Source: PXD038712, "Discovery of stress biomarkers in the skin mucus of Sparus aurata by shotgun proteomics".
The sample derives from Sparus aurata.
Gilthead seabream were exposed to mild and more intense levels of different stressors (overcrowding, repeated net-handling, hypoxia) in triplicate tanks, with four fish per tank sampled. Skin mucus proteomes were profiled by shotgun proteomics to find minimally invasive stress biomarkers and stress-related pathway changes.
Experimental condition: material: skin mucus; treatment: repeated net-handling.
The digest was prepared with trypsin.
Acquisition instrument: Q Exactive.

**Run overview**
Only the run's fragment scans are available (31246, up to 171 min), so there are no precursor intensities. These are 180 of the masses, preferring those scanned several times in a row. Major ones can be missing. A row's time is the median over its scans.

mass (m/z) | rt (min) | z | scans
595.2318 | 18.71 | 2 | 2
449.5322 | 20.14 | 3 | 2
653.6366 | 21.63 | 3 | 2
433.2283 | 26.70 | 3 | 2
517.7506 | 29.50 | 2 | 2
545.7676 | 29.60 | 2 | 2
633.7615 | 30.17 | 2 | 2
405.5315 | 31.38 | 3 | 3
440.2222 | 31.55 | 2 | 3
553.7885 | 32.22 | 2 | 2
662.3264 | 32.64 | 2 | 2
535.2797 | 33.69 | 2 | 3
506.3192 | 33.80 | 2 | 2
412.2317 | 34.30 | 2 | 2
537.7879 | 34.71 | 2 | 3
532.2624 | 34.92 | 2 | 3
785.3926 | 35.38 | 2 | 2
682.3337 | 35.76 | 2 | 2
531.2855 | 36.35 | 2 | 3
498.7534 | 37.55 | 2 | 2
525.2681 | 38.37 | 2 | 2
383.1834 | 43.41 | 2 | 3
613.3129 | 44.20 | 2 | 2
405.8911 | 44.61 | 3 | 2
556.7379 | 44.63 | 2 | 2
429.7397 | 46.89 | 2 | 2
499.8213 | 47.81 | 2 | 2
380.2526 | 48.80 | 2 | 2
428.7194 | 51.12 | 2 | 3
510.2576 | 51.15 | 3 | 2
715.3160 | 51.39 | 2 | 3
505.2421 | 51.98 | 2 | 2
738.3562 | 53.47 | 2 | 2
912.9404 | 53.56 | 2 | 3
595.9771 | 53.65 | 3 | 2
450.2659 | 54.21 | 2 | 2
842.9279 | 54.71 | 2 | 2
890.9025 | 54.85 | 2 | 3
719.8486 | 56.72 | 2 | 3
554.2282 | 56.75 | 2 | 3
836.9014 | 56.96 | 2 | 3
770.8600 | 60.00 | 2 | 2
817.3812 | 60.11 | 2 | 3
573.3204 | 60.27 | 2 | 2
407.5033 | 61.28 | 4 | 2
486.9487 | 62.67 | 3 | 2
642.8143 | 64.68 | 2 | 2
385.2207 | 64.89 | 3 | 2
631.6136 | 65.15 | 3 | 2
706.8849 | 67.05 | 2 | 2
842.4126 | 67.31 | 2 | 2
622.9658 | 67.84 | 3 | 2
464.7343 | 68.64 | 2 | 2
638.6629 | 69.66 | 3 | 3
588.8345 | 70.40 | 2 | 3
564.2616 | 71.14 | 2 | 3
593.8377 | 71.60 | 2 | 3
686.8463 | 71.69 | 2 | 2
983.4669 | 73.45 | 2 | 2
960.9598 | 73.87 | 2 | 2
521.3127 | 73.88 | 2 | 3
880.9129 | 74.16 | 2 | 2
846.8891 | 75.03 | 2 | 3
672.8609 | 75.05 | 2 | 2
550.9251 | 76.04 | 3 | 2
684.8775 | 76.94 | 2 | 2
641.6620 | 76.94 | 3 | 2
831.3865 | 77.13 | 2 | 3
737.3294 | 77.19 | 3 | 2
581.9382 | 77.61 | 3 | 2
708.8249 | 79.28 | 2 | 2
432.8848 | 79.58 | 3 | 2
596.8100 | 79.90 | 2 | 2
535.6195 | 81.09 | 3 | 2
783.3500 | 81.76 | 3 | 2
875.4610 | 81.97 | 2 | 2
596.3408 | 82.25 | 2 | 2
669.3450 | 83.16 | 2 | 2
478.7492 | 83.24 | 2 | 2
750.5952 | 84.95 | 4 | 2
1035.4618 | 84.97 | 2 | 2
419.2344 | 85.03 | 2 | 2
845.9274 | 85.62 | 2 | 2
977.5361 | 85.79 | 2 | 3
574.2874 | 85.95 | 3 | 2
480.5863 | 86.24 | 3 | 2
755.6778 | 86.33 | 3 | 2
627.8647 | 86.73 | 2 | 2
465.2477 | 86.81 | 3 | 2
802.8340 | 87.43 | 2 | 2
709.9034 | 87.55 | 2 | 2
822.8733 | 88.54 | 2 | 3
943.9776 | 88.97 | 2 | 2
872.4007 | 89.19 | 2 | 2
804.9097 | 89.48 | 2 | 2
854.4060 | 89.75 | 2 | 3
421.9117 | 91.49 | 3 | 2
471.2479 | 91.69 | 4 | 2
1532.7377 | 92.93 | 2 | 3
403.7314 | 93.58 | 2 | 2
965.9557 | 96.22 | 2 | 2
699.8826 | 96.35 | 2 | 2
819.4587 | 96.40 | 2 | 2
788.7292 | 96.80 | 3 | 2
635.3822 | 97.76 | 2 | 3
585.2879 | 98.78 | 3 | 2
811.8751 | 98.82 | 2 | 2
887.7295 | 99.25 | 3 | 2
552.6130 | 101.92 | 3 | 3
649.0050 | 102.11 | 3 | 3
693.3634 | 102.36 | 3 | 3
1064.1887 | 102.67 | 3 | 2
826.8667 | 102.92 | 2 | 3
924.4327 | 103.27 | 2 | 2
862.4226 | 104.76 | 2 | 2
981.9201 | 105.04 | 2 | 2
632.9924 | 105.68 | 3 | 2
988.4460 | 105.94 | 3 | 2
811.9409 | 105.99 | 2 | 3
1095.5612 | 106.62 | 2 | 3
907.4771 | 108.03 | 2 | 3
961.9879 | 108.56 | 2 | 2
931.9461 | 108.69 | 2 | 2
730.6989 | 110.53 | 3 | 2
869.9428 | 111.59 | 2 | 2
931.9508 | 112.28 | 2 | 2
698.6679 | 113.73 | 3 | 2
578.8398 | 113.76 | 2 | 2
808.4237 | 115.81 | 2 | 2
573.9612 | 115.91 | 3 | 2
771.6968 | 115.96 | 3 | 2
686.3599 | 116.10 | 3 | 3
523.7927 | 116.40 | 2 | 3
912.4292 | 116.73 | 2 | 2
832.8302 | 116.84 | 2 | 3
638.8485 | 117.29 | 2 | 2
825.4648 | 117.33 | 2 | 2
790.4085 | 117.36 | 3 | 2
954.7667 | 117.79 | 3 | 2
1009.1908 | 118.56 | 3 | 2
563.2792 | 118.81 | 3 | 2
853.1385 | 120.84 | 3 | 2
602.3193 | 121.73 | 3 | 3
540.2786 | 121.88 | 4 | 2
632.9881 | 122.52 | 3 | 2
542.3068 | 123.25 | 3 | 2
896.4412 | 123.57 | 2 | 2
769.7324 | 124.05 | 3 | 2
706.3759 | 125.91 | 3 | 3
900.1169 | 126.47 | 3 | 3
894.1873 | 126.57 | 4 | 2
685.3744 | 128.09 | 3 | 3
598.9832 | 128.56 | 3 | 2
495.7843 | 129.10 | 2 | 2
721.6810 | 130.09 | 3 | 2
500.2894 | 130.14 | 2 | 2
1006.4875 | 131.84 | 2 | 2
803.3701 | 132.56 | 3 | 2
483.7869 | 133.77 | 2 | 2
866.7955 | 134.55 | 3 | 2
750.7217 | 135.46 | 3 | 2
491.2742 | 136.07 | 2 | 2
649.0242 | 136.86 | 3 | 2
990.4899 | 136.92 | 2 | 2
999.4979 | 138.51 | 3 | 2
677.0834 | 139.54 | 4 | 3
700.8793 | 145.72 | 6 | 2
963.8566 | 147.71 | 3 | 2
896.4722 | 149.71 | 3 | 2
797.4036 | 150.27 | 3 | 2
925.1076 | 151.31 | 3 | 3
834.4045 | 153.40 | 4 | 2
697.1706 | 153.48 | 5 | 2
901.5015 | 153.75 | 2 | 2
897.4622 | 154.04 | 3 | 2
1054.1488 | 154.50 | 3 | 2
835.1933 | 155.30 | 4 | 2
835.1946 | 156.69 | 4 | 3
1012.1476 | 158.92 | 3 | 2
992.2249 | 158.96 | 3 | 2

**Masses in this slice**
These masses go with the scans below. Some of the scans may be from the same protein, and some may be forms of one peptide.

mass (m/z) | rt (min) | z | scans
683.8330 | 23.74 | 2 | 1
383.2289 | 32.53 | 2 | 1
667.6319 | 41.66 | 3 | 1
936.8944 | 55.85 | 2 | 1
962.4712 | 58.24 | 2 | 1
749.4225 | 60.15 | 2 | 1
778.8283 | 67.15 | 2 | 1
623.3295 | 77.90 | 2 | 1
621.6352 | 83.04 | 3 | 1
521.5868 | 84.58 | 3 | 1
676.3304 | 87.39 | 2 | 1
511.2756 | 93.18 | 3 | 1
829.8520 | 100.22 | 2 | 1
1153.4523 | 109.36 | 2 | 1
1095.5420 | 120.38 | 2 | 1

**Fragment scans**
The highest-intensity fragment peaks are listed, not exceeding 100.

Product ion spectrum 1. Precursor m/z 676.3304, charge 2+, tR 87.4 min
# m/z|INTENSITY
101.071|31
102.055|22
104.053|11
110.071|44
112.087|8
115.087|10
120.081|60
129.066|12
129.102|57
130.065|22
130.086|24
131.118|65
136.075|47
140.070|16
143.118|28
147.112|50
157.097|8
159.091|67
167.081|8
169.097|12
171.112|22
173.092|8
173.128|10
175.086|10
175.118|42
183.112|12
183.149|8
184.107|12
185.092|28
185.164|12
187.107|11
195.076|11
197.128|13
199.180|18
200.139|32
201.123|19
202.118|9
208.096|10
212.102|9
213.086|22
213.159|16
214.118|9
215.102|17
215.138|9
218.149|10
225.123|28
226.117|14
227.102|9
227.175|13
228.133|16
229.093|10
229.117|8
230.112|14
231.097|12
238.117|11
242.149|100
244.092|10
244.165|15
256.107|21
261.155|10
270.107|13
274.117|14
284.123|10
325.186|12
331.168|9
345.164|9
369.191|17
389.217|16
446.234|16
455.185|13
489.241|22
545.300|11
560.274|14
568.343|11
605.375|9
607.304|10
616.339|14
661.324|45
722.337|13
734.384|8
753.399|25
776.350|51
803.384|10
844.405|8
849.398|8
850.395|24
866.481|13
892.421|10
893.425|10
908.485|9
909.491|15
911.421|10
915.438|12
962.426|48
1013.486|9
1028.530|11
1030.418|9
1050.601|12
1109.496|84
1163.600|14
Best match: LQFWDTAGQER isolated at M+1
ID confidence: 0.99
Peak assignments: 101.071 Q immonium, 102.055 E immonium, 112.087 R-NH3 immonium, 120.081 F immonium, 159.091 W immonium, 175.118 y1+, 212.102 internal TAG-H2O, 225.123 b2-NH3+, 230.112 internal TAG, 242.149 b2+, 331.168 y6++, 389.217 b3+, 489.241 y4+, 560.274 y5+, 661.324 y6+, 776.350 y7+, 962.426 y8+, 1109.496 y9+

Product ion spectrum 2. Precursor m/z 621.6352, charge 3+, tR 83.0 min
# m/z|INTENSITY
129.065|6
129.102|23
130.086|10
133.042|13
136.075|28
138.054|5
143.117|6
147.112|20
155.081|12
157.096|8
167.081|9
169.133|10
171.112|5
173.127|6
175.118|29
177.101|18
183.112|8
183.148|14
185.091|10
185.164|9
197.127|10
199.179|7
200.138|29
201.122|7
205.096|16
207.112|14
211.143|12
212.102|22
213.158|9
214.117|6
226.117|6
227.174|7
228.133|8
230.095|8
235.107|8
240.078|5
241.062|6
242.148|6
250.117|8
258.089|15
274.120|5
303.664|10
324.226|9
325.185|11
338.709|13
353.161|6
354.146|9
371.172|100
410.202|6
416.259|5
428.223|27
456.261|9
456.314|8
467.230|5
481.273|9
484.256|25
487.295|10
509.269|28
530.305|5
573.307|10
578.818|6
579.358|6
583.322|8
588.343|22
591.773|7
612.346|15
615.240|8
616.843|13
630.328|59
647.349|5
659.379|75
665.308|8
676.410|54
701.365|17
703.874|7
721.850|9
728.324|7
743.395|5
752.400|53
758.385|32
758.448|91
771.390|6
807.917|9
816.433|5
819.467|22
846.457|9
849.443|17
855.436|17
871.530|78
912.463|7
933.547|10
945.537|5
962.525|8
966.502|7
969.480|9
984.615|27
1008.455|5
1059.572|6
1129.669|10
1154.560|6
Best match: GFVGNSFGGAGGPGAGGNNIR
ID confidence: 0.99
Peak assignments: 175.118 y1+, 177.101 a2+, 205.096 b2+, 428.223 y9++, 573.307 y5+, 630.328 y6+, 701.365 y7+, 758.385 y8+, 855.436 y9+, 912.463 y10+, 969.480 y11+, 1008.455 b12+, 1154.560 y14+
Further peaks fit a co-eluting peptide: C[Carbamidomethyl]PILVATAVAAR [z=2] - 258.089 b2+, 371.172 b3+, 416.259 y4+, 484.256 b4+, 487.295 y5+, 583.322 b5+, 588.343 y6+, 659.379 y7+, 758.448 y8+, 871.530 y9+, 984.615 y10+

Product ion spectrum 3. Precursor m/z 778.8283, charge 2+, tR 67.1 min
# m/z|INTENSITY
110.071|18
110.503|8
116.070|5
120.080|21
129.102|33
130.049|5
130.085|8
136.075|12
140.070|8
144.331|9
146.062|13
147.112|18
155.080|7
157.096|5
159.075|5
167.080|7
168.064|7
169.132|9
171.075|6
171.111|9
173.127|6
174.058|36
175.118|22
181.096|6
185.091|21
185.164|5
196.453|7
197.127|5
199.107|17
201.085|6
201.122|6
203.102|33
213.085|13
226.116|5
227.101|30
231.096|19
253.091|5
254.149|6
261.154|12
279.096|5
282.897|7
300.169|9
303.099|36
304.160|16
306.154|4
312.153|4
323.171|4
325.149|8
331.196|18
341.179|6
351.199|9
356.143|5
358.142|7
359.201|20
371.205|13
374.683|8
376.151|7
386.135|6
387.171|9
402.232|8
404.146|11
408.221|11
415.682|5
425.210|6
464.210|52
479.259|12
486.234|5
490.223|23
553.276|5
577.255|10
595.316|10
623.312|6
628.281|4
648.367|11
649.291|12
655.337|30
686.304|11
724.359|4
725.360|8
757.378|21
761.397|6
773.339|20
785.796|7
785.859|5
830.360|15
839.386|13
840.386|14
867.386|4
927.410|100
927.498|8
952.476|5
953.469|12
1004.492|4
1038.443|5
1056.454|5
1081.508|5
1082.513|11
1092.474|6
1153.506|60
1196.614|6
Best match: [Acetyl]-METPEPGPADGEER
ID confidence: 0.99
Peak assignments: 146.062 a1+, 174.058 b1+, 175.118 y1+, 226.116 internal GPA, 303.099 b2+, 304.160 y2+, 323.171 internal PGPA, 376.151 a3+, 386.135 b3-H2O+, 387.171 y7++, 404.146 b3+, 415.682 y8++, 464.210 y9++, 490.223 y4+, 577.255 y11++, 773.339 y7+, 830.360 y8+, 927.410 y9+, 1038.443 y10-H2O+, 1056.454 y10+, 1153.506 y11+

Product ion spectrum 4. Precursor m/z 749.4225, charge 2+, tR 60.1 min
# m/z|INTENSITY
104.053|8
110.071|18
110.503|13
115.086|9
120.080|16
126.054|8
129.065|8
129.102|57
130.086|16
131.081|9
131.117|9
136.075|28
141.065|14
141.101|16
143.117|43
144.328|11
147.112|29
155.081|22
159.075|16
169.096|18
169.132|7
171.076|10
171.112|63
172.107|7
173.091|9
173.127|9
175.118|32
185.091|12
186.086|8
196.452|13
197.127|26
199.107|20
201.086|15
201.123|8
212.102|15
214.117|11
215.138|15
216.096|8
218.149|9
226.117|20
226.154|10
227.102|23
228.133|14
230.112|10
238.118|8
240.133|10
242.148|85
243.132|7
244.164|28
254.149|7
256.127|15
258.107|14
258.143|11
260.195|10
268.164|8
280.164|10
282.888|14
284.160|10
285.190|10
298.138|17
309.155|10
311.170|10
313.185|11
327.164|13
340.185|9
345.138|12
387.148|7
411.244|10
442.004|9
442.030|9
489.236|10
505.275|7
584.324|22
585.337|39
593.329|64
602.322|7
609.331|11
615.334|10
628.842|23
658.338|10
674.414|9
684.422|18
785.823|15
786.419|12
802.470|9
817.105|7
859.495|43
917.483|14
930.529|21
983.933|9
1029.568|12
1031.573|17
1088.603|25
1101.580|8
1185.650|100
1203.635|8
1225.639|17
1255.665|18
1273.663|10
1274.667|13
Best match: VAAAPGTAGGASIVTVR
ID confidence: 0.99
Peak assignments: 143.117 a2+, 171.112 b2+, 175.118 y1+, 186.086 internal AGG, 212.102 internal GTA-H2O, 214.117 internal AAA, 216.096 internal GAS, 226.117 internal APG, 230.112 internal GTA, 238.118 internal PGT-H2O, 240.133 internal AAP, 242.148 b3+, 256.127 internal PGT, 285.190 a4+, 311.170 internal AAAP, 313.185 b4+, 327.164 internal APGT, 584.324 y13-H2O++, 593.329 y13++, 628.842 y14++, 674.414 y6+, 802.470 y8+, 859.495 y9+, 930.529 y10+, 1031.573 y11+, 1088.603 y12+, 1185.650 y13+

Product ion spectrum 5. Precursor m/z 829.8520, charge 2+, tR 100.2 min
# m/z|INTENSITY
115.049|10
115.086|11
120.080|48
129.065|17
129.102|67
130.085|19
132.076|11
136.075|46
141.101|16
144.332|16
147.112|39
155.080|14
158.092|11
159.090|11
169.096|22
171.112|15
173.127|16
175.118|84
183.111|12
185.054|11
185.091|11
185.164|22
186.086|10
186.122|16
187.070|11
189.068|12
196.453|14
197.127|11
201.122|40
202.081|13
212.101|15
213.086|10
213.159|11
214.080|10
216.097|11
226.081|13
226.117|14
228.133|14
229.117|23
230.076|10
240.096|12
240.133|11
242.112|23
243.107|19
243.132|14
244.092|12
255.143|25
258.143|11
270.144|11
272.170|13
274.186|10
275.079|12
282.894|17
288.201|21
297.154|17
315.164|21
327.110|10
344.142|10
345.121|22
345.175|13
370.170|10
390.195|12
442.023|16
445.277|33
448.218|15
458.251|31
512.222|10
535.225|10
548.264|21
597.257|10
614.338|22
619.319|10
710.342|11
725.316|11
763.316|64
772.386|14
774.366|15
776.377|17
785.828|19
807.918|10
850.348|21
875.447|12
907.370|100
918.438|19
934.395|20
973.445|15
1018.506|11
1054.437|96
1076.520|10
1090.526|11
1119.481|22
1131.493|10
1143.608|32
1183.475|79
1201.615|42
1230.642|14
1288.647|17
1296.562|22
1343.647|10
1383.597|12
Best match: MGSSLEFGSPMNMDR
ID confidence: 0.99
Peak assignments: 120.080 F immonium, 158.092 y1-NH3+, 175.118 y1+, 189.068 b2+, 242.112 internal GSP, 345.121 b4-H2O+, 345.175 internal GSSL, 535.225 y4+, 763.316 y6+, 850.348 y7+, 907.370 y8+, 1054.437 y9+, 1183.475 y10+, 1296.562 y11+, 1383.597 y12+

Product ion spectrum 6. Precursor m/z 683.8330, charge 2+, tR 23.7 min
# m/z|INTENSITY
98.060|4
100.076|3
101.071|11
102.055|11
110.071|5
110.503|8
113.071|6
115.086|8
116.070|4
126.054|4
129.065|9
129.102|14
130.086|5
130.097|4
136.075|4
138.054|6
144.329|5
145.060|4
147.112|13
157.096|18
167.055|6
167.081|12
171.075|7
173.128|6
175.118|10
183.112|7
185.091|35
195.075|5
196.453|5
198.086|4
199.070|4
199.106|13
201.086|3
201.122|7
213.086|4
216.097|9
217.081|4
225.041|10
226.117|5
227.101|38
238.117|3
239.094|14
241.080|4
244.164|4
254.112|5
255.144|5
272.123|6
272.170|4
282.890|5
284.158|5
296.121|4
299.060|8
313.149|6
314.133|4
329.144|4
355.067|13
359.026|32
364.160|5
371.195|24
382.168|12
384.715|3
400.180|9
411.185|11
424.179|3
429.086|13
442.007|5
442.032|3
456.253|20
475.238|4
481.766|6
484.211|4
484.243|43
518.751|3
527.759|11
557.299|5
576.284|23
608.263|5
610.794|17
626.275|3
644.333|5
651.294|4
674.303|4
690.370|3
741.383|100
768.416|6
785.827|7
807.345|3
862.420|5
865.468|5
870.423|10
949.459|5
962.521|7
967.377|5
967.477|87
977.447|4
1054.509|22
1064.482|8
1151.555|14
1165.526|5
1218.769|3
Best match: AGSPSPEPSTPSPR
ID confidence: 0.99
Peak assignments: 101.071 a2+, 102.055 E immonium, 129.065 b2+, 145.060 internal GS, 157.096 internal SP-CO, 167.081 internal SP-H2O, 175.118 y1+, 185.091 internal SP, 198.086 b3-H2O+, 199.106 internal TP, 216.097 b3+, 227.101 internal PE, 254.112 internal SPS-H2O, 255.144 y2-NH3+, 272.123 internal SPS, 272.170 y2+, 296.121 internal SPE-H2O, 313.149 b4+, 314.133 internal SPE, 329.144 internal GSPS, 371.195 y7++, 382.168 b5-H2O+, 400.180 b5+, 411.185 internal PSPE, 456.253 y4+, 475.238 y9-H2O++, 484.243 y9++, 518.751 y10-H2O++, 527.759 y10++, 557.299 y5+, 576.284 y11++, 608.263 b7-H2O+, 610.794 y12-H2O++, 626.275 b7+, 644.333 y6+, 741.383 y7+, 870.423 y8+, 949.459 y9-H2O+, 967.477 y9+, 1054.509 y10+, 1151.555 y11+

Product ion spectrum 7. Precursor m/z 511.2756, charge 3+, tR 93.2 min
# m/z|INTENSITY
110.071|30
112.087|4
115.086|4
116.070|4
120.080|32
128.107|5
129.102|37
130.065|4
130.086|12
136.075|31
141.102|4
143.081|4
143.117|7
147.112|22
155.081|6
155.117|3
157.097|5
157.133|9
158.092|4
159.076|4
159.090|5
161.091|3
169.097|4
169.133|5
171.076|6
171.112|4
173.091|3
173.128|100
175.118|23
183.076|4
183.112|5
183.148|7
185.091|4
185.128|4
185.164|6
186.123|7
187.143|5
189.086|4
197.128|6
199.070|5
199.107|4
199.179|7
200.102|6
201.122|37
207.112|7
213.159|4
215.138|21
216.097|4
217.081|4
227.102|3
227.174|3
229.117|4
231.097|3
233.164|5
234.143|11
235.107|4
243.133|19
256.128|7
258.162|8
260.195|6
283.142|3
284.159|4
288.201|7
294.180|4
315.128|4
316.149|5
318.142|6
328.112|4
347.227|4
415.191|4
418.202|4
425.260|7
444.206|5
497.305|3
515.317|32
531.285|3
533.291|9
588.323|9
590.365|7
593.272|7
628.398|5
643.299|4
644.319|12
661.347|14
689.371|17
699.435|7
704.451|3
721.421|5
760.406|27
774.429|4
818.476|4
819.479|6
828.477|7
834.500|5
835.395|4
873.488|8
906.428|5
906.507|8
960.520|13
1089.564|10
Best match: TVLEESLATYHLR
ID confidence: 0.99
Peak assignments: 110.071 H immonium, 112.087 R-NH3 immonium, 136.075 Y immonium, 158.092 y1-NH3+, 173.128 a2+, 175.118 y1+, 183.112 b2-H2O+, 201.122 b2+, 288.201 y2+, 425.260 y3+, 588.323 y4+, 689.371 y5+, 760.406 y6+, 873.488 y7+, 960.520 y8+, 1089.564 y9+
Further peaks fit a co-eluting peptide: M[Oxidation]KPGYLEALPGTLK [z=3] - 147.112 y1+, 260.195 y2+, 515.317 y5+, 593.272 b5+, 628.398 y6+, 699.435 y7+, 828.477 y8+, 835.395 b7+

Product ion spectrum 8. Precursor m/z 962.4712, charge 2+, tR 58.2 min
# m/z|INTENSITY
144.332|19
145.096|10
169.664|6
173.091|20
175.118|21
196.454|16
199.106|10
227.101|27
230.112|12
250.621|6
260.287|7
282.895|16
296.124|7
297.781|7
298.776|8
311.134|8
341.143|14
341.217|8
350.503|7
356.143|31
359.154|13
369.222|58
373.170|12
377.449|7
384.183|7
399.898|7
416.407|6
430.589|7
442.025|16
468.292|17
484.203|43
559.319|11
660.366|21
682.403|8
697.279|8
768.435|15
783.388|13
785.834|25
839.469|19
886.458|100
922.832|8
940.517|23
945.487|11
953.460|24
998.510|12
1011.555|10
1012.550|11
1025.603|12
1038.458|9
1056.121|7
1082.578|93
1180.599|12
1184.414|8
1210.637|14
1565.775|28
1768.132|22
Best match: QTEPEEQPVPETPSSLR
ID confidence: 0.99
Peak assignments: 175.118 y1+, 230.112 b2+, 341.143 b3-H2O+, 356.143 internal EPE, 359.154 b3+, 373.170 internal TPSS, 484.203 internal PEEQ, 559.319 y5+, 660.366 y6+, 783.388 y14++, 886.458 y8+, 953.460 parent-H2O++, 1082.578 y10+, 1210.637 y11+, 1565.775 y14+

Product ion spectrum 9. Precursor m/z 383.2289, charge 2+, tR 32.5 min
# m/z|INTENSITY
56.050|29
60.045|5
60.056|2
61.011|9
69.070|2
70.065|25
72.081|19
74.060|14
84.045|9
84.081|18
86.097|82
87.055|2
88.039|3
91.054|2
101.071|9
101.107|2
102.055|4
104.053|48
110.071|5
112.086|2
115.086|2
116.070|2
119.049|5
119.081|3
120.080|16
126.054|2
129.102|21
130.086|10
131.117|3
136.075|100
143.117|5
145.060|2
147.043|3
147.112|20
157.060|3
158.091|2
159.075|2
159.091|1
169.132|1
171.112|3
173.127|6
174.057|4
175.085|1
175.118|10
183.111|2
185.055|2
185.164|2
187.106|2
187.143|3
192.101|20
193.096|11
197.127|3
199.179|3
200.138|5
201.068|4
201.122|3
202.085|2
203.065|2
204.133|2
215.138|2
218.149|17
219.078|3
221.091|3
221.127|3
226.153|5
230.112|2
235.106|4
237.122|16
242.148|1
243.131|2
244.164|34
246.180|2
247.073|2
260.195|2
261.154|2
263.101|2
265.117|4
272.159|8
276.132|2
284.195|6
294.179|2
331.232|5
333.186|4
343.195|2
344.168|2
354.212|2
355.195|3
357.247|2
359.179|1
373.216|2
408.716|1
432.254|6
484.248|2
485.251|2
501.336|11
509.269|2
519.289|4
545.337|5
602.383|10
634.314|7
Best match: YTGLIAK
ID confidence: 0.98
Peak assignments: 74.060 T immonium, 84.081 K-NH3 immonium, 86.097 L/I immonium, 101.107 K immonium, 129.102 y1-H2O+, 130.086 y1-NH3+, 136.075 Y immonium, 147.112 y1+, 200.138 y2-H2O+, 201.122 y2-NH3+, 218.149 y2+, 237.122 a2+, 265.117 b2+, 272.159 internal TGL, 284.195 internal GLI, 331.232 y3+, 501.336 y5+, 602.383 y6+

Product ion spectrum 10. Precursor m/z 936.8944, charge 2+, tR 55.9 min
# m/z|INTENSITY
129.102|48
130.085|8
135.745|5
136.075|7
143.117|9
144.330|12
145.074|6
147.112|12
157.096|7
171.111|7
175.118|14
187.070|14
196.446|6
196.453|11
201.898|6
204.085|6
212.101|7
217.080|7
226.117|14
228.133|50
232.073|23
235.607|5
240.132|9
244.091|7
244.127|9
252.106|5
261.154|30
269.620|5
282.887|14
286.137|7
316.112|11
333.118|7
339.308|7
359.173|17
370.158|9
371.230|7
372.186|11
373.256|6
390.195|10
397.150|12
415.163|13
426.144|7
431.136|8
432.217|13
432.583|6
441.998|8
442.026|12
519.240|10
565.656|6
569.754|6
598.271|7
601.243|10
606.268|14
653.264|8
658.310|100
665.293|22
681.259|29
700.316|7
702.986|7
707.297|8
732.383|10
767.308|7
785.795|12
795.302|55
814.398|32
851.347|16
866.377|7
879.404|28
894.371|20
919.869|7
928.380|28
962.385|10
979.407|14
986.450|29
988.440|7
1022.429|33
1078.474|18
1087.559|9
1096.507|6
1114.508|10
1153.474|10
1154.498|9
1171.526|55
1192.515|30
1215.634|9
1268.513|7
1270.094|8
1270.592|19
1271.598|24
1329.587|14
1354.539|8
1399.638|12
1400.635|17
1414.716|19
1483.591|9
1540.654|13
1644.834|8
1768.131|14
Best match: C[Pyro-carbamidomethyl]GLTEHNVQMNSEENK
ID confidence: 0.70
Alternative assignments: anything else (0.30)
Peak assignments: 129.102 y1-H2O+, 130.085 y1-NH3+, 147.112 y1+, 244.127 y2-NH3+, 261.154 y2+, 333.118 internal MNS, 359.173 internal VQM, 372.186 y3-H2O+, 390.195 y3+, 397.150 b4-H2O+, 415.163 b4+, 519.240 y4+, 606.268 y5+, 653.264 a6+, 665.293 y11++, 681.259 b6+, 767.308 a7+, 795.302 b7+, 851.347 y7+, 866.377 a8+, 894.371 b8+, 928.380 parent-NH3++, 962.385 y8-NH3+, 979.407 y8+, 1022.429 b9+, 1078.474 y9+, 1153.474 b10+, 1192.515 y10+, 1329.587 y11+, 1354.539 b12+, 1483.591 b13+

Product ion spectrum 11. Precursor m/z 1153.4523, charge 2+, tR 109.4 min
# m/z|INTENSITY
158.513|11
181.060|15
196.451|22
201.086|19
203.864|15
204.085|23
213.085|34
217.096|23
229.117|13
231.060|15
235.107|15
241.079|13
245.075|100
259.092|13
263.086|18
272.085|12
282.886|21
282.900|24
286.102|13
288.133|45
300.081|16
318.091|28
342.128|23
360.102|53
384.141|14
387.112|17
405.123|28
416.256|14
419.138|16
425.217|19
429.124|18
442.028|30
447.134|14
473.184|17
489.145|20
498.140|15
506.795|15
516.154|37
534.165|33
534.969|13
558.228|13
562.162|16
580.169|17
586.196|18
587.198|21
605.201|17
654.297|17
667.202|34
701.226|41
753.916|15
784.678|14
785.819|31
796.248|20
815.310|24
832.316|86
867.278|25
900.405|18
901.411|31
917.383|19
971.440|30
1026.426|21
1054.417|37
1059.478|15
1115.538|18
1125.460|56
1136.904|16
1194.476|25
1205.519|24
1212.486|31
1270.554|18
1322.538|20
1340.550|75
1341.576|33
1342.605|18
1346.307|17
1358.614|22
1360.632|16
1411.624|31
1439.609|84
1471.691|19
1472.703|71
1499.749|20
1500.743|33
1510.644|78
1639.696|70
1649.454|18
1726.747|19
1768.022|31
Best match: no reliable match

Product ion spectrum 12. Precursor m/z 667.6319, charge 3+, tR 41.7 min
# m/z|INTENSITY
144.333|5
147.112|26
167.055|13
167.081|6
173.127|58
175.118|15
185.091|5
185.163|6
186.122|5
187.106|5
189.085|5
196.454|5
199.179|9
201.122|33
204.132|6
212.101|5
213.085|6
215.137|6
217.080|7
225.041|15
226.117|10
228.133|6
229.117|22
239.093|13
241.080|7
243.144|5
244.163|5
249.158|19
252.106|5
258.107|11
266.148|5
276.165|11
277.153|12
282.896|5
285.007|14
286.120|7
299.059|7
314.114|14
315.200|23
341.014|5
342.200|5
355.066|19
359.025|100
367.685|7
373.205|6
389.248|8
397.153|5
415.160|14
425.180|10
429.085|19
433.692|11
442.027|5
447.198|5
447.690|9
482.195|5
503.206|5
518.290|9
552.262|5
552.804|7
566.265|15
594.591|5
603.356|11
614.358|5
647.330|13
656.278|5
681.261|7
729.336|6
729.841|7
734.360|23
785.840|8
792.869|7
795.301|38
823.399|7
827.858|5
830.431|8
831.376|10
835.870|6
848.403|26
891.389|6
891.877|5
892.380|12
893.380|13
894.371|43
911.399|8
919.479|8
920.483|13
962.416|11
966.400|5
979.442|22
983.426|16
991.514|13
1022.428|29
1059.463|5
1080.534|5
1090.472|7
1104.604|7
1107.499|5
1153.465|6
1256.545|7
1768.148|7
Best match: C[Pyro-carbamidomethyl]GLTEHNVQMNSEENKK
ID confidence: 0.70
Alternative assignments: anything else (0.30)
Peak assignments: 147.112 y1+, 286.120 a3+, 314.114 b3+, 367.685 y6++, 389.248 y3+, 397.153 b4-H2O+, 415.160 b4+, 447.690 b8++, 482.195 internal TEHN, 503.206 b9-NH3++, 518.290 y4+, 647.330 y5+, 681.261 b6+, 729.336 y12++, 729.841 y12++ iso1, 734.360 y6+, 795.301 b7+, 831.376 y7-NH3+, 835.870 y14-NH3++, 848.403 y7+, 894.371 b8+, 962.416 y8-NH3+, 979.442 y8+, 1022.428 b9+, 1090.472 y9-NH3+, 1107.499 y9+, 1153.465 b10+

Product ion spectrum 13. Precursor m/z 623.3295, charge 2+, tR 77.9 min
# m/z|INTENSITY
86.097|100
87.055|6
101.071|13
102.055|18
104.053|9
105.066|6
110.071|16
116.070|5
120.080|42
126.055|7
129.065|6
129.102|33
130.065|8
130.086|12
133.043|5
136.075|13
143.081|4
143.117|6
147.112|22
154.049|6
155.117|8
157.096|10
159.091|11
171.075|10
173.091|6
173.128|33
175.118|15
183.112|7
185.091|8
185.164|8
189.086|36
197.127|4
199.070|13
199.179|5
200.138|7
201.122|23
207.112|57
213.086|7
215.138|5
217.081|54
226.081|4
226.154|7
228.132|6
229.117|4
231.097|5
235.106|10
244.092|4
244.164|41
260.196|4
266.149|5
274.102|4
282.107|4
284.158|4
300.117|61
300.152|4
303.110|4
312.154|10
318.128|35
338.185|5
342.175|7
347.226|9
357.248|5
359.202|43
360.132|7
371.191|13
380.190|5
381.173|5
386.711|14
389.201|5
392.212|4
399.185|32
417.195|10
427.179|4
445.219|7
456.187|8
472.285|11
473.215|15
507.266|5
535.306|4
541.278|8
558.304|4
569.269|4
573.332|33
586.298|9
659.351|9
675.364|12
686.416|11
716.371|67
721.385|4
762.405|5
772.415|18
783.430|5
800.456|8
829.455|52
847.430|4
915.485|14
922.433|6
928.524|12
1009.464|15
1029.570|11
Best match: SETVIGGMNLPK
ID confidence: 0.99
Peak assignments: 86.097 L/I immonium, 87.055 N immonium, 102.055 E immonium, 104.053 M immonium, 129.102 y1-H2O+, 130.086 y1-NH3+, 147.112 y1+, 173.128 internal TV-CO, 183.112 internal TV-H2O, 189.086 a2+, 199.070 b2-H2O+, 200.138 internal NL-CO, 201.122 internal TV, 213.086 internal ET-H2O, 217.081 b2+, 226.154 y2-H2O+, 228.132 internal NL, 231.097 internal ET, 244.164 y2+, 300.117 b3-H2O+, 303.110 internal GMN, 318.128 b3+, 357.248 y3+, 360.132 internal GGMN, 389.201 a4+, 399.185 b4-H2O+, 417.195 b4+, 659.351 y6+, 716.371 y7+, 829.455 y8+, 928.524 y9+, 1029.570 y10+

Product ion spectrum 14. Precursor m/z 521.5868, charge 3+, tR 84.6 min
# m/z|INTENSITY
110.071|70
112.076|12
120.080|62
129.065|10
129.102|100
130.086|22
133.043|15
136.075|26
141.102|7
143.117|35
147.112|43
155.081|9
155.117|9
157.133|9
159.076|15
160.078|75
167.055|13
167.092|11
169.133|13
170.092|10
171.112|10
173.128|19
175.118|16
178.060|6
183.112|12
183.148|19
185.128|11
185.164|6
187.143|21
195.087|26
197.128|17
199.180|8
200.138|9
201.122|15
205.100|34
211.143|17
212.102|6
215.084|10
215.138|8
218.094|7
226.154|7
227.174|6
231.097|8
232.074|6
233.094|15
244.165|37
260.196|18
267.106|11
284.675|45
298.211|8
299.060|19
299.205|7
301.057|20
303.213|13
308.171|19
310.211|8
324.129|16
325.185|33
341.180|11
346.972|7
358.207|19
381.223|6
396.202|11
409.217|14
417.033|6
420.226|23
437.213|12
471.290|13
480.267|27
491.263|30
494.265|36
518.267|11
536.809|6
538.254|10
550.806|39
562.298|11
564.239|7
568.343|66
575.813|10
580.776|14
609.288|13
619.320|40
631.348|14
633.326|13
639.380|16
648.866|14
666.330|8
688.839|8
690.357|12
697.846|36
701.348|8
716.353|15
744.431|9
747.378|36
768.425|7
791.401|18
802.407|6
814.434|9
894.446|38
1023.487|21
Best match: MTLGHEFGAGAAC[Carbamidomethyl]LK
ID confidence: 0.99
Peak assignments: 110.071 H immonium, 120.080 F immonium, 129.102 y1-H2O+, 130.086 y1-NH3+, 133.043 C(cam) immonium, 147.112 y1+, 205.100 a2+, 215.084 b2-H2O+, 233.094 b2+, 260.196 y2+, 308.171 internal LGH, 324.129 internal GHE, 409.217 internal TLGH, 420.226 y3+, 437.213 internal LGHE, 491.263 y4+, 562.298 y5+, 580.776 y11++, 609.288 y12++, 619.320 y6+, 690.357 y7+, 716.353 y14++, 747.378 y8+, 894.446 y9+, 1023.487 y10+

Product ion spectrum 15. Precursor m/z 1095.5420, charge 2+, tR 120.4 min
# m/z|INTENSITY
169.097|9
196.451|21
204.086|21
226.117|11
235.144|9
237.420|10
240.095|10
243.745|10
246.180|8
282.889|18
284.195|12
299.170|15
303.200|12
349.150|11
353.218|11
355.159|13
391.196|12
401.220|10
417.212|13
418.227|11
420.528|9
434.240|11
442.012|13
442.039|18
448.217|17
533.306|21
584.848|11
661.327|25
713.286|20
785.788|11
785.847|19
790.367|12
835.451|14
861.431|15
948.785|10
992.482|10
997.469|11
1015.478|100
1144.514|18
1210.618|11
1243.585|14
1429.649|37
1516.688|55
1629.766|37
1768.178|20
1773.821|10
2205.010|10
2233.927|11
Best match: VYQGLLSGEVEPQEGWDGVK
ID confidence: 0.99
Peak assignments: 226.117 internal PQ, 235.144 a2+, 246.180 y2+, 284.195 internal GLL, 299.170 internal QGL, 303.200 y3+, 349.150 internal YQG, 355.159 internal EPQ, 391.196 b3+, 418.227 y4+, 448.217 b4+, 661.327 y6+, 713.286 internal PQEGWD, 790.367 y7+, 997.469 y9-H2O+, 1015.478 y9+, 1144.514 y10+, 1243.585 y11+, 1429.649 y13+, 1516.688 y14+, 1629.766 y15+

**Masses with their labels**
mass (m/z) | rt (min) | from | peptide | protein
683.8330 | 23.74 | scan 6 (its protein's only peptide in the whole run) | AGSPSPEPSTPSPR | bcl11bb (rests on one peptide)
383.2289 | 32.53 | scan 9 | YTGLIAK | TES
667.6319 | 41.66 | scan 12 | C[Pyro-carbamidomethyl]GLTEHNVQMNSEENKK (uncertain) | TES, if the peptide is right
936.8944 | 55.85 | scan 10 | C[Pyro-carbamidomethyl]GLTEHNVQMNSEENK (uncertain) | TES, if the peptide is right
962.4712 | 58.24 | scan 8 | QTEPEEQPVPETPSSLR | ahctf1
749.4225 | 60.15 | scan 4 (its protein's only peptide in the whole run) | VAAAPGTAGGASIVTVR | Fibronectin type-III domain-containing protein (A0A671XID1) (rests on one peptide)
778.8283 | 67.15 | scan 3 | [Acetyl]-METPEPGPADGEER | BABAM1
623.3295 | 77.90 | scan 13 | SETVIGGMNLPK | AKR7L
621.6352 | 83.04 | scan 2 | GFVGNSFGGAGGPGAGGNNIR | HNRNPM
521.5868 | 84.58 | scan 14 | MTLGHEFGAGAAC[Carbamidomethyl]LK | TES
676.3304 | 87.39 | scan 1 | LQFWDTAGQER isolated at M+1 | rab42b
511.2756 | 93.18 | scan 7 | TVLEESLATYHLR | ppm1bb
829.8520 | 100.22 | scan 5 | MGSSLEFGSPMNMDR | HNRNPM
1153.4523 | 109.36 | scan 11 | unassigned | -
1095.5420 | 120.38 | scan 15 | VYQGLLSGEVEPQEGWDGVK | rab42b

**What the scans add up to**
- Scans 1 and 15: 2 peptides of Si:dkey-34d22.2 (rab42b, A0A671WKE2). These scans cover residues 61-71 and 174-193 of its 216 residues.
- Scans 2 and 5: 2 peptides of Heterogeneous nuclear ribonucleoprotein M (HNRNPM, A0A671YYM3). These scans cover residues 530-544 and 602-622 of its 702 residues.
- Scans 9 and 14: 2 peptides of Testin (TES, A0A671V1X9). These scans cover residues 10-24 and 72-78 of its 687 residues. Scans 10 and 12 may belong here too.